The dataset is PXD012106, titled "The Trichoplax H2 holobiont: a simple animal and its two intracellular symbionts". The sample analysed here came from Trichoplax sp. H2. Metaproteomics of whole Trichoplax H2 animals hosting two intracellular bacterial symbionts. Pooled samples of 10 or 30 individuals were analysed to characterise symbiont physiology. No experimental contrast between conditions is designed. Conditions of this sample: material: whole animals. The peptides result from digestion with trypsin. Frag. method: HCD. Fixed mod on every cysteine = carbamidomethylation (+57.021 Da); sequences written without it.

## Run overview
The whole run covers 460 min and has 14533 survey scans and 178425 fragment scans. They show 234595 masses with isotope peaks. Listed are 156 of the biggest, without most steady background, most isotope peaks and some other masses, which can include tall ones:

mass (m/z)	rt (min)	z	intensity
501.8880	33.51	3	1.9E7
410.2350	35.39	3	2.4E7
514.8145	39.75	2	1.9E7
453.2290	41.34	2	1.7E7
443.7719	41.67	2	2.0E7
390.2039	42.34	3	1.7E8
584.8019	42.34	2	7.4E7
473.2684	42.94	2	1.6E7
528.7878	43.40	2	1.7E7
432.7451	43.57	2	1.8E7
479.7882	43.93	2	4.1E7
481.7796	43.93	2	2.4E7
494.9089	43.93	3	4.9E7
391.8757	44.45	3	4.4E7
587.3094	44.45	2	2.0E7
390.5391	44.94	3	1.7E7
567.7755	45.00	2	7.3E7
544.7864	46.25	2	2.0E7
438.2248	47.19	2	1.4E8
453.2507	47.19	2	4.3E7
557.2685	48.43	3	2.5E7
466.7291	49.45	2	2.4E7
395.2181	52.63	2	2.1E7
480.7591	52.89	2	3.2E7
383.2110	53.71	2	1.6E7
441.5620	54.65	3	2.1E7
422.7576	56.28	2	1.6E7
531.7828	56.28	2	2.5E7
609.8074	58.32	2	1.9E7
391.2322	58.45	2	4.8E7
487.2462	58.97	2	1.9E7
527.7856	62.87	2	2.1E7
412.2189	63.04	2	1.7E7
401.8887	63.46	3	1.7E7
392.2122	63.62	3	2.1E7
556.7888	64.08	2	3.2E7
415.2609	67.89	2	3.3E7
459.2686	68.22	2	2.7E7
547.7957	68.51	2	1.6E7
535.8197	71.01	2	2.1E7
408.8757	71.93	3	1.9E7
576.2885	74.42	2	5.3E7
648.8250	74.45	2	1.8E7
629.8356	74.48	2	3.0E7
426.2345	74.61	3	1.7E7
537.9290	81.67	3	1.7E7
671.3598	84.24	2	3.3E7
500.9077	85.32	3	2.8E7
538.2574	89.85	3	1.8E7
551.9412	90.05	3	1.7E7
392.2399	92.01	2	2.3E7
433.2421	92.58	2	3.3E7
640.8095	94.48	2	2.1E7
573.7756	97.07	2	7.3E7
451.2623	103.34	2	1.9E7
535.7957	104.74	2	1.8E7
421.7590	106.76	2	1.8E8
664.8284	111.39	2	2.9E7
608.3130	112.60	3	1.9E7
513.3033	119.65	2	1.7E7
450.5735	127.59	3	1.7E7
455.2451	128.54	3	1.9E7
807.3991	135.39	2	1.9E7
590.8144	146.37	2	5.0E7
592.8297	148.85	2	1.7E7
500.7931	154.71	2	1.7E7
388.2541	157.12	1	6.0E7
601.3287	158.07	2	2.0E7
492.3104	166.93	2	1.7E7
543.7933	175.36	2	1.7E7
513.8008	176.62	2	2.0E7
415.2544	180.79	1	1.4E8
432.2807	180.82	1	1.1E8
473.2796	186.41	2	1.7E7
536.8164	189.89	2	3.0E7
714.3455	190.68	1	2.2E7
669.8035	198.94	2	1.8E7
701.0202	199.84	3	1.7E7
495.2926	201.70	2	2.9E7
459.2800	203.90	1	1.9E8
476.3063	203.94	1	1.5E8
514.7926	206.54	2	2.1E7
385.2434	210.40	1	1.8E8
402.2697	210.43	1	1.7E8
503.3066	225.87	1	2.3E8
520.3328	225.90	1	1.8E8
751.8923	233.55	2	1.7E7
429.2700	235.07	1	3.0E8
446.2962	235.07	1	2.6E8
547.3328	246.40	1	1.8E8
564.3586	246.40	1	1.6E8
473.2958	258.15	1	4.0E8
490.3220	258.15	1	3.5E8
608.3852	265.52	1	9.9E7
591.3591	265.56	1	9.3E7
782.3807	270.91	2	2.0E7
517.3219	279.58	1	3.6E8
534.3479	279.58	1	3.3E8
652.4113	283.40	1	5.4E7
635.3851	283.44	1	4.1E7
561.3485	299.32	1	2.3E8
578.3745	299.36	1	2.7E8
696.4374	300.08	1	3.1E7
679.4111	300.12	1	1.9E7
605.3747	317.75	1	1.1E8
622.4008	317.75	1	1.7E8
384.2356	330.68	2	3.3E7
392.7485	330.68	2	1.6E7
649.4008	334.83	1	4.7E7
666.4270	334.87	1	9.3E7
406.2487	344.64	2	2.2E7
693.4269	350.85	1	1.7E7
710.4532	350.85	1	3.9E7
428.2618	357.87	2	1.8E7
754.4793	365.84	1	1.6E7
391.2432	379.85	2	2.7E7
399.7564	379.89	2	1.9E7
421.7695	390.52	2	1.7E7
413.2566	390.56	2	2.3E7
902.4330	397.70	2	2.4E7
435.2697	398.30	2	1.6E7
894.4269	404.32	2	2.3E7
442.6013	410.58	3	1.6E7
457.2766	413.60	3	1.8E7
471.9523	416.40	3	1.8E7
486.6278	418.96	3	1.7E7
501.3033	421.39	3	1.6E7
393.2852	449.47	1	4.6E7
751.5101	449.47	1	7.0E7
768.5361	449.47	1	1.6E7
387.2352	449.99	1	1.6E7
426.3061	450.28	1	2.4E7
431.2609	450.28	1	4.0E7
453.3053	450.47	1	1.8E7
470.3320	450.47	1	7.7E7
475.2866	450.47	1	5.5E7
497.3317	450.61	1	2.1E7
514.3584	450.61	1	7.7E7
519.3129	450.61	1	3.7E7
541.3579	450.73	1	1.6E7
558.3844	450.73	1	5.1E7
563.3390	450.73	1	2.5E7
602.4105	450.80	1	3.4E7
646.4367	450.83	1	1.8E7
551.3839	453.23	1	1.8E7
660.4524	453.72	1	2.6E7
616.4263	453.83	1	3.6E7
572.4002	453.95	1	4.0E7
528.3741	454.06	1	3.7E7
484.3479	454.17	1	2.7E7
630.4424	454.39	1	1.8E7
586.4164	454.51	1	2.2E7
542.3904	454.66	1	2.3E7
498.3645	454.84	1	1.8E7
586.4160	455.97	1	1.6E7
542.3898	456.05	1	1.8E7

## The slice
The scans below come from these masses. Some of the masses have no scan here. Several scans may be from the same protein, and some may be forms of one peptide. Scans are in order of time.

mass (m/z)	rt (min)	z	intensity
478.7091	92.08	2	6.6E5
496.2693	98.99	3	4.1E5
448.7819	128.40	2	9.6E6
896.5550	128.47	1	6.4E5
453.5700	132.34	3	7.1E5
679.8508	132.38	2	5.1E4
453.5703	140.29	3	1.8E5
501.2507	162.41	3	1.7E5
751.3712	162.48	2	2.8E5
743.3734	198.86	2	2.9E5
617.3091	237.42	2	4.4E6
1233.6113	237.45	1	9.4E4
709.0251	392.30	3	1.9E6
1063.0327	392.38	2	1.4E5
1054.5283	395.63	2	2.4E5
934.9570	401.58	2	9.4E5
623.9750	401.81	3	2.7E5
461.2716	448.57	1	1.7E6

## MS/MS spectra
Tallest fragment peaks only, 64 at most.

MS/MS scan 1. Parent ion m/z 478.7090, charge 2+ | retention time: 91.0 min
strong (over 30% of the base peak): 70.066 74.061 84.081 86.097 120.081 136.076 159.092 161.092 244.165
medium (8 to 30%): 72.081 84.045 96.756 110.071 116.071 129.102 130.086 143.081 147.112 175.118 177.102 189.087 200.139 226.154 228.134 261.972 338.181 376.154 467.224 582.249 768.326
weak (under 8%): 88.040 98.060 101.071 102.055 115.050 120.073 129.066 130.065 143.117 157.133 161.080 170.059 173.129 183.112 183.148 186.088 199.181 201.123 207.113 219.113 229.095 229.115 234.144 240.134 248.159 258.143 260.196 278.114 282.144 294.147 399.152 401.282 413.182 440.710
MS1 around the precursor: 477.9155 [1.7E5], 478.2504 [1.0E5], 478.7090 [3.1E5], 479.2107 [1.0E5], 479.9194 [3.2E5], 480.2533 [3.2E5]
Fragment annotation:
175.12 y1
338.18 y2
467.22 y3
582.25 y4
768.33 y5
189.09 b2
376.15 y5-NH3(2+)
74.06 a1
161.09 a2
84.05 imm. E-H2O
88.04 imm. D
102.06 imm. E
136.08 imm. Y
159.09 imm. W
Top candidate: TSWDEYR - 99%
From: Uncharacterized protein (TRIADDRAFT_34448, B3SEC6, Trichoplax adhaerens)

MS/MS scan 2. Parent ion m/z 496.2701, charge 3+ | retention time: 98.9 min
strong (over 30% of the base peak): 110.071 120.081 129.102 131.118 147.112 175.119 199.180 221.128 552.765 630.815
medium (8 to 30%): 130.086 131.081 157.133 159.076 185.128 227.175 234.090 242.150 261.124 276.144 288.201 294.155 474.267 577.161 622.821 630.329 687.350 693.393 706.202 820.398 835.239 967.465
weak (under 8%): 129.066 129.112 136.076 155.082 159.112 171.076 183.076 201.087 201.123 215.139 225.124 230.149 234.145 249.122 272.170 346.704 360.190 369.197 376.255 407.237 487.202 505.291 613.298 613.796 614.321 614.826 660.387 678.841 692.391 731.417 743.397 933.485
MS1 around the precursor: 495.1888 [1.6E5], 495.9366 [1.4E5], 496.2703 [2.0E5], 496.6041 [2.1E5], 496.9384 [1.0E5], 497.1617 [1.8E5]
Fragment annotation:
147.11 y1
376.26 y3
505.29 y4
820.40 y7
967.47 y8
552.77 y9(2+)
630.82 y11(2+)
687.35 y12(2+)
227.18 b2
129.10 y1-H2O
130.09 y1-NH3
678.84 y12-NH3(2+)
199.18 a2
294.16 int GVH
407.24 int IGVH
110.07 imm. H
120.08 imm. F
Top candidate: IIGVHFEADETKK - 99%
From: Uncharacterized protein (TRIADDRAFT_34448, B3SEC6, Trichoplax adhaerens)

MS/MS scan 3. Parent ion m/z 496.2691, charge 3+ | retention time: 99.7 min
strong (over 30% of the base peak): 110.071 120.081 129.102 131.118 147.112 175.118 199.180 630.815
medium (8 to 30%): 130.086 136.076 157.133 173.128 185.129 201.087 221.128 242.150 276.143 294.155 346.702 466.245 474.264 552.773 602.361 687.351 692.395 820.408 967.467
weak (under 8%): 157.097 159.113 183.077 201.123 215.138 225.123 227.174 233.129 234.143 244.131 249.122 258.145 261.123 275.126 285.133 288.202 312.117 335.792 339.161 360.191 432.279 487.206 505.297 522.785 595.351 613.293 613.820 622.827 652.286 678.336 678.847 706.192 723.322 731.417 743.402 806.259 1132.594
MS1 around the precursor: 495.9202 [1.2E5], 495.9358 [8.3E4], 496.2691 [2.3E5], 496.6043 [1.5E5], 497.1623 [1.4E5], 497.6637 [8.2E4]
Same precursor as scan 2. The peaks in common include that scan's b2, y1, y4, y7, y8, y9(2+), y11(2+) and y12(2+).
Fragment annotation:
147.11 y1
505.30 y4
820.41 y7
967.47 y8
552.77 y9(2+)
630.82 y11(2+)
687.35 y12(2+)
227.17 b2
129.10 y1-H2O
130.09 y1-NH3
678.85 y12-NH3(2+)
199.18 a2
294.16 int GVH
110.07 imm. H
120.08 imm. F
Top candidate: IIGVHFEADETKK - 99%
From: Uncharacterized protein (TRIADDRAFT_34448, B3SEC6, Trichoplax adhaerens)

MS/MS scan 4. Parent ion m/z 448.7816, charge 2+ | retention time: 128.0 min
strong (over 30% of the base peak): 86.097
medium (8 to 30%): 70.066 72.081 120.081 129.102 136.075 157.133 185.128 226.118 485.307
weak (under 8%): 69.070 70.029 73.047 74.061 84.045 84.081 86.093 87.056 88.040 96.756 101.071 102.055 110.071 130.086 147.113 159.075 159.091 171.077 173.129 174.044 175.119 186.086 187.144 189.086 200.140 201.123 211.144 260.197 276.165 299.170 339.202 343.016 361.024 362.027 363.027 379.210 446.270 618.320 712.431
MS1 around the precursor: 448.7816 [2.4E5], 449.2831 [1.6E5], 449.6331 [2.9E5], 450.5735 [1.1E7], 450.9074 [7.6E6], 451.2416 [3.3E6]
Fragment annotation:
147.11 y1
260.20 y2
485.31 y4
712.43 y6
185.13 b2
299.17 b3
129.10 y1-H2O
130.09 y1-NH3
157.13 a2
186.09 int AN
211.14 int IP
226.12 int PQ
339.20 int IPQ
70.07 imm. P
84.05 imm. Q-NH3
84.08 imm. K-NH3
86.10 imm. L/I
87.06 imm. N
101.07 imm. Q
Top candidate: IANIPQIK - 95%
From: Uncharacterized protein (TRIADDRAFT_34448, B3SEC6, Trichoplax adhaerens)

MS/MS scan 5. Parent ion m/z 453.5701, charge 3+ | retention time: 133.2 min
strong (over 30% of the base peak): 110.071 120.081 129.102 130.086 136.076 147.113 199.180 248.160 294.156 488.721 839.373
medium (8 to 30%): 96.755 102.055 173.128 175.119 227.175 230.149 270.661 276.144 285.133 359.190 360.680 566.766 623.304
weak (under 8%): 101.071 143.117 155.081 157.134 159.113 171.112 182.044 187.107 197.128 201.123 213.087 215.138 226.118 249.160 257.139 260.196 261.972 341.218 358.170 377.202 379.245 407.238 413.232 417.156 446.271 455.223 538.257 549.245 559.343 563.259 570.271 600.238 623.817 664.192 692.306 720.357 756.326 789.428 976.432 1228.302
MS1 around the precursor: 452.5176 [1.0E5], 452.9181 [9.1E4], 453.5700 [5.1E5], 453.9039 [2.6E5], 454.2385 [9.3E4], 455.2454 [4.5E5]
Compared with scan 3, this peptide measures about 128.10 Da lighter. Shared peaks include that scan's b2 and y1. Moved by the same mass, divided by the ion's charge: that scan's y4 to 377.20 (y3 here), y7 to 692.31 (y6 here), y8 to 839.37 (y7 here), y9(2+) to 488.72 (y8(2+) here), y11(2+) to 566.77 (y10(2+) here).
Fragment annotation:
147.11 y1
248.16 y2
377.20 y3
563.26 y5
692.31 y6
839.37 y7
976.43 y8
488.72 y8(2+)
538.26 y9(2+)
566.77 y10(2+)
623.30 y11(2+)
227.18 b2
129.10 y1-H2O
130.09 y1-NH3
230.15 y2-H2O
359.19 y3-H2O
199.18 a2
143.12 int IG-CO
171.11 int IG
257.14 int HF-CO
285.13 int HF
294.16 int GVH
407.24 int IGVH
102.06 imm. E
110.07 imm. H
120.08 imm. F
Top candidate: IIGVHFEADETK - 99%
From: Uncharacterized protein (TRIADDRAFT_34448, B3SEC6, Trichoplax adhaerens)

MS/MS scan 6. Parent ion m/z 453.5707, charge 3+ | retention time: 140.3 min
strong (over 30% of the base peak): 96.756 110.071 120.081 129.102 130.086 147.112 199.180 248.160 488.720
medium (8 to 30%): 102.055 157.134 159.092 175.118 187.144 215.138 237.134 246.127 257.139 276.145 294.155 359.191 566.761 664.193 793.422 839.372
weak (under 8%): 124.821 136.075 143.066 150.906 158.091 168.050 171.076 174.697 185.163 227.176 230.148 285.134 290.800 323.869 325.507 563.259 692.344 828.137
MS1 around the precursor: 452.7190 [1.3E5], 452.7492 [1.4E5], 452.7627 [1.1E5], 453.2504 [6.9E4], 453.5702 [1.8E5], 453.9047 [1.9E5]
The same precursor as scan 5, but 7 min later. The peaks in common include scan 5's b2, y1, y2, y5, y7, y8(2+) and y10(2+).
Fragment annotation:
147.11 y1
248.16 y2
563.26 y5
839.37 y7
488.72 y8(2+)
566.76 y10(2+)
227.18 b2
129.10 y1-H2O
130.09 y1-NH3
230.15 y2-H2O
359.19 y3-H2O
199.18 a2
237.13 int VH
257.14 int HF-CO
285.13 int HF
294.16 int GVH
102.06 imm. E
110.07 imm. H
120.08 imm. F
Top candidate: IIGVHFEADETK - 99%
From: Uncharacterized protein (TRIADDRAFT_34448, B3SEC6, Trichoplax adhaerens)

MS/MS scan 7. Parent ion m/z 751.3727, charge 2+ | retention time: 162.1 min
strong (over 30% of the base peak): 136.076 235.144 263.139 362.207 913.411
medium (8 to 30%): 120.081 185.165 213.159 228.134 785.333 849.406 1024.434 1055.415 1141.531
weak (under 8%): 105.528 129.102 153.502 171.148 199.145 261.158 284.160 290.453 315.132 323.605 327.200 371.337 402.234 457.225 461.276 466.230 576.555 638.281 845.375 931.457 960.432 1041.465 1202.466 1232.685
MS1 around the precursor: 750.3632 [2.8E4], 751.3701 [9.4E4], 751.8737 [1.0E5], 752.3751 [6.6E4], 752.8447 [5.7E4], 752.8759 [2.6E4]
Fragment annotation:
466.23 y4
638.28 y6
913.41 y9
1041.47 y10
263.14 b2
362.21 b3
461.28 b4
129.10 y1-H2O
402.23 y4-CH4SO
849.41 y9-CH4SO
1024.43 y10-NH3
235.14 a2
171.15 int VV-CO
199.15 int VV
228.13 int VQ
327.20 int VVQ
120.08 imm. F
136.08 imm. Y
Top candidate: VYVVQGAFGDAM(+15.99)TK - 90%
From: Uncharacterized protein (TRIADDRAFT_34448, B3SEC6, Trichoplax adhaerens)

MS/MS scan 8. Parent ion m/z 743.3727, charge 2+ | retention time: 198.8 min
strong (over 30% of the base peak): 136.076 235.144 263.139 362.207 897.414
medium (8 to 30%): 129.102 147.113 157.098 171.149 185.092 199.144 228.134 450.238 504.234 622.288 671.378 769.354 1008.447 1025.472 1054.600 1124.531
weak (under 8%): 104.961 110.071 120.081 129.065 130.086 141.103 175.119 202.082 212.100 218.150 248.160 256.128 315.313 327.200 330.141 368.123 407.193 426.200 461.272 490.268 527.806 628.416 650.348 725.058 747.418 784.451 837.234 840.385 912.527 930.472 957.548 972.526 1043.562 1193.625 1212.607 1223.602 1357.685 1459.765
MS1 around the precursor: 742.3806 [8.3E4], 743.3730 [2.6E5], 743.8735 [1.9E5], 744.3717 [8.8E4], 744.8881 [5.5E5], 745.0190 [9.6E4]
Against scan 7, this peptide measures about 16.00 Da lighter. Recurring here: that scan's b2, b3 and b4. Shifted by that mass: that scan's y4 to 450.24, y6 to 622.29, y9 to 897.41, y10 to 1025.47.
Fragment annotation:
147.11 y1
248.16 y2
450.24 y4
622.29 y6
769.35 y7
840.39 y8
897.41 y9
1025.47 y10
1124.53 y11
1223.60 y12
263.14 b2
362.21 b3
461.27 b4
129.10 y1-H2O
130.09 y1-NH3
1008.45 y10-NH3
504.23 y10-H2O(2+)
235.14 a2
129.07 int GA
171.15 int VV-CO
199.14 int VV
228.13 int VQ
327.20 int VVQ
490.27 int YVVQ
120.08 imm. F
136.08 imm. Y
Top candidate: VYVVQGAFGDAMTK - 99%
From: Uncharacterized protein (TRIADDRAFT_34448, B3SEC6, Trichoplax adhaerens)

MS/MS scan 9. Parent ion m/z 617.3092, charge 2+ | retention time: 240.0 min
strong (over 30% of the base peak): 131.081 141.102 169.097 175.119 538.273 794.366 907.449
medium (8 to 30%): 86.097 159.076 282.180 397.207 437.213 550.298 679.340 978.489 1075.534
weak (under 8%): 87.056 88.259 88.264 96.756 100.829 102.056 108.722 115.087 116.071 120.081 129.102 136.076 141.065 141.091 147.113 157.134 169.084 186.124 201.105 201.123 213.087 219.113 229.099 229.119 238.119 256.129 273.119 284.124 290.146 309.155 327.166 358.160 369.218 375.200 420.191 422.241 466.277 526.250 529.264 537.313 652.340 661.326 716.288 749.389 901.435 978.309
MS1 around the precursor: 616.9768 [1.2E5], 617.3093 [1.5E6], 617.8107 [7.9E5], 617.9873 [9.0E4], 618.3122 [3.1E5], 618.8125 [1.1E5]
Fragment annotation:
175.12 y1
290.15 y2
437.21 y3
550.30 y4
679.34 y5
794.37 y6
907.45 y7
978.49 y8
1075.53 y9
538.27 y9(2+)
159.08 b2
256.13 b3
327.17 b4
273.12 y2-NH3
420.19 y3-NH3
661.33 y5-H2O
529.26 y9-H2O(2+)
141.07 b2-H2O
238.12 b3-H2O
309.16 b4-H2O
422.24 b5-H2O
131.08 a2
141.10 int AP-CO
169.10 int AP
201.12 int LD-CO
229.12 int LD
282.18 int PAL
358.16 int LDE
397.21 int PALD
526.25 int PALDE
86.10 imm. L/I
102.06 imm. E
120.08 imm. F
Top candidate: SAPALDELFDR - 99%
From: Uncharacterized protein (TRIADDRAFT_34448, B3SEC6, Trichoplax adhaerens)

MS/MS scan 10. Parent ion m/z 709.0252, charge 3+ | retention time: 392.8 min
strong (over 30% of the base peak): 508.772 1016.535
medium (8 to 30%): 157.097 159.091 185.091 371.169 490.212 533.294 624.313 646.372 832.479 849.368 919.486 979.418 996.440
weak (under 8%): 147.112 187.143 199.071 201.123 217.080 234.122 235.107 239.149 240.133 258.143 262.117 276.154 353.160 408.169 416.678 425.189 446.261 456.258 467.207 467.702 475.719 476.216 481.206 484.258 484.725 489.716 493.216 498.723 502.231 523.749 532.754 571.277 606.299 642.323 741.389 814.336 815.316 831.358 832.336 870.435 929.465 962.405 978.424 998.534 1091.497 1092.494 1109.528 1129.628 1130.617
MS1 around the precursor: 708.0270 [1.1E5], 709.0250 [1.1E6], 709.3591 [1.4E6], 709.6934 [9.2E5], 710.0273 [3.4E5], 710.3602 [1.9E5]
Fragment annotation:
147.11 y1
276.15 y2
446.26 y4
533.29 y5
646.37 y6
919.49 y8
1016.54 y9
508.77 y9(2+)
1129.63 y10
849.37 b7
425.19 b7(2+)
996.44 b8
498.72 b8(2+)
1109.53 b9
258.14 y2-H2O
998.53 y9-H2O
239.15 b2-H2O
240.13 b2-NH3
502.23 b4-NH3
831.36 b7-H2O
832.34 b7-NH3
416.68 b7-NH3(2+)
978.42 b8-H2O
979.42 b8-NH3
489.72 b8-H2O(2+)
490.21 b8-NH3(2+)
1091.50 b9-H2O
1092.49 b9-NH3
157.10 int PS-CO
185.09 int PS
199.07 int SE-H2O
201.12 int LS
217.08 int SE
234.12 int NF-CO
235.11 int FS
262.12 int NF
353.16 int PSW-H2O
371.17 int PSW
484.26 int LPSW
642.32 int PSWLSA
159.09 imm. W
Top candidate: QKDFSENFLPSWLSAVEK - 99%
From: Uncharacterized protein (TRIADDRAFT_34448, B3SEC6, Trichoplax adhaerens)

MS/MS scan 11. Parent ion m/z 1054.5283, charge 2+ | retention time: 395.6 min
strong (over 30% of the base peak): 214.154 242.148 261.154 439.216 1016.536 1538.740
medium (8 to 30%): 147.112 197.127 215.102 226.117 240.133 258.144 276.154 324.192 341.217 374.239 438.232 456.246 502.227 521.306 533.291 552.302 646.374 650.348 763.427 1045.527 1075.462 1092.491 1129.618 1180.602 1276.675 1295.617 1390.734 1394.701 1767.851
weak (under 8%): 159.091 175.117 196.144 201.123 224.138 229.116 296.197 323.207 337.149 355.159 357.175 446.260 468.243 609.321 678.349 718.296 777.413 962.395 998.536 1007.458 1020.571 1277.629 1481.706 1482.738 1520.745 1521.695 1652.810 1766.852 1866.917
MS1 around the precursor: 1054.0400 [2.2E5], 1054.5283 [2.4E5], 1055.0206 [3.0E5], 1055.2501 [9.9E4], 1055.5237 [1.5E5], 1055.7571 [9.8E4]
Relative to scan 10, this peptide measures about 17.01 Da lighter. The peaks in common include that scan's y1, y2, y4, y5, y6, y9 and y10.
Fragment annotation:
147.11 y1
276.15 y2
446.26 y4
533.29 y5
646.37 y6
1016.54 y9
1129.62 y10
1276.68 y11
1390.73 y12
240.13 b2
355.16 b3
502.23 b4
718.30 b6
1092.49 b9
258.14 y2-H2O
337.15 b3-H2O
1075.46 b9-NH3
159.09 imm. W
Top candidate: (-17.03)-QKDFSENFLPSWLSAVEK - 90%
From: Uncharacterized protein (TRIADDRAFT_34448, B3SEC6, Trichoplax adhaerens)
Probable second peptide in the scan: QLVDLGSVDCGSLLEFLNK, 2+, precursor 1054.04. Ions: b2 242.15, y2 261.15, b3 341.22, y3 374.24, b4 456.25, y4 521.31, y5 650.35, y6 763.43, y9 1020.57, y10 1180.60, y11 1295.62, y14 1538.74, y16 1766.85

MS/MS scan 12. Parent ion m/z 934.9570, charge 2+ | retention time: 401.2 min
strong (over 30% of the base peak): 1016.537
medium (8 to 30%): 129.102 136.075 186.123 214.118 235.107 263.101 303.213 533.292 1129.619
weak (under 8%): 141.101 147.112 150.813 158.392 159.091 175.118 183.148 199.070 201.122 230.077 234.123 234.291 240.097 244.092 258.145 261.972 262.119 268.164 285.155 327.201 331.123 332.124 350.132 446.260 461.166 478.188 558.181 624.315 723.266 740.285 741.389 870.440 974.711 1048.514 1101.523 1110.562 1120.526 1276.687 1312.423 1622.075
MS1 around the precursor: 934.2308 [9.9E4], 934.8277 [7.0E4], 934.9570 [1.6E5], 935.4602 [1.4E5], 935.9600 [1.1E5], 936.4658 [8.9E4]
Relative to scan 10, the neutral mass is about 256.15 Da lighter. The peaks in common include that scan's y1, y4, y5, y9 and y10. Moved by the same mass: that scan's b8 to 740.29 (b6 here).
Fragment annotation:
147.11 y1
446.26 y4
533.29 y5
1016.54 y9
1129.62 y10
1276.69 y11
263.10 b2
350.13 b3
740.29 b6
129.10 y1-H2O
258.15 y2-H2O
332.12 b3-H2O
461.17 b4-H2O
235.11 a2
201.12 int LS
234.12 int NF-CO
244.09 int EN
262.12 int NF
331.12 int SEN
478.19 int FSEN
159.09 imm. W
Top candidate: DFSENFLPSWLSAVEK - 99%
From: Uncharacterized protein (TRIADDRAFT_34448, B3SEC6, Trichoplax adhaerens)

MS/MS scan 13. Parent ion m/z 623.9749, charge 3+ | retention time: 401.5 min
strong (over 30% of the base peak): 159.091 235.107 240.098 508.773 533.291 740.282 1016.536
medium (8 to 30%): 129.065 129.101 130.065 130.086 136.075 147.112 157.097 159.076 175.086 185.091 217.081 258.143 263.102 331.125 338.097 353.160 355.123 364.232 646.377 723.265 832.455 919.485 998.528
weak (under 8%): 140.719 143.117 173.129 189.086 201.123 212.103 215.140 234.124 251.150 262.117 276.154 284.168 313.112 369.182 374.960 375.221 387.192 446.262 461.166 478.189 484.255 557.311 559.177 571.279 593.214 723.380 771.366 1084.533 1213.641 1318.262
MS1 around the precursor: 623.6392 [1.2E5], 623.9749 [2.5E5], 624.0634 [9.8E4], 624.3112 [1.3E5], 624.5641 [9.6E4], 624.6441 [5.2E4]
Fragment annotation:
147.11 y1
276.15 y2
375.22 y3
446.26 y4
533.29 y5
646.38 y6
832.46 y7
919.49 y8
1016.54 y9
508.77 y9(2+)
263.10 b2
593.21 b5
740.28 b6
129.10 y1-H2O
130.09 y1-NH3
258.14 y2-H2O
998.53 y9-H2O
461.17 b4-H2O
723.27 b6-NH3
235.11 a2
157.10 int PS-CO
159.08 int SA
173.13 int LS-CO
185.09 int PS
189.09 int SE-CO
201.12 int LS
217.08 int SE
234.12 int NF-CO
262.12 int NF
313.11 int SEN-H2O
331.13 int SEN
478.19 int FSEN
484.26 int LPSW
159.09 imm. W
Top candidate: DFSENFLPSWLSAVEK as its M+1 isotope - 99%
From: Uncharacterized protein (TRIADDRAFT_34448, B3SEC6, Trichoplax adhaerens)

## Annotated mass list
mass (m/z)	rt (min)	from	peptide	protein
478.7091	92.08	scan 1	TSWDEYR	Uncharacterized protein (B3SEC6)
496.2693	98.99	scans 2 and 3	IIGVHFEADETKK	Uncharacterized protein (B3SEC6)
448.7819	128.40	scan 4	IANIPQIK	Uncharacterized protein (B3SEC6)
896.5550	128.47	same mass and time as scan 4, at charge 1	IANIPQIK	Uncharacterized protein (B3SEC6)
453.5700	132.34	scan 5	IIGVHFEADETK	Uncharacterized protein (B3SEC6)
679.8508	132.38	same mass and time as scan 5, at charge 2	IIGVHFEADETK	Uncharacterized protein (B3SEC6)
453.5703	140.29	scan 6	IIGVHFEADETK	Uncharacterized protein (B3SEC6)
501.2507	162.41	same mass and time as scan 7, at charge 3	VYVVQGAFGDAM(+15.99)TK	Uncharacterized protein (B3SEC6)
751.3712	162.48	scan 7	VYVVQGAFGDAM(+15.99)TK	Uncharacterized protein (B3SEC6)
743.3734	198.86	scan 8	VYVVQGAFGDAMTK	Uncharacterized protein (B3SEC6)
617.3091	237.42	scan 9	SAPALDELFDR	Uncharacterized protein (B3SEC6)
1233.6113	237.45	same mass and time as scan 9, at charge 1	SAPALDELFDR	Uncharacterized protein (B3SEC6)
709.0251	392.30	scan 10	QKDFSENFLPSWLSAVEK	Uncharacterized protein (B3SEC6)
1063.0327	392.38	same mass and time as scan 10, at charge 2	QKDFSENFLPSWLSAVEK	Uncharacterized protein (B3SEC6)
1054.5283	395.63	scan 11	(-17.03)-QKDFSENFLPSWLSAVEK	Uncharacterized protein (B3SEC6)
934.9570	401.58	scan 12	DFSENFLPSWLSAVEK	Uncharacterized protein (B3SEC6)
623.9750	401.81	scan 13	DFSENFLPSWLSAVEK as its M+1 isotope	Uncharacterized protein (B3SEC6)
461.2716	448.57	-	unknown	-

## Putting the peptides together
- Scans 1, 2, 3, 4, 5, 6, 7, 8, 9, 10, 11, 12 and 13: 8 peptides of Uncharacterized protein (TRIADDRAFT_34448, B3SEC6, Trichoplax adhaerens). These scans cover residues 83-116, 120-137 and 179-197 of its 208 residues.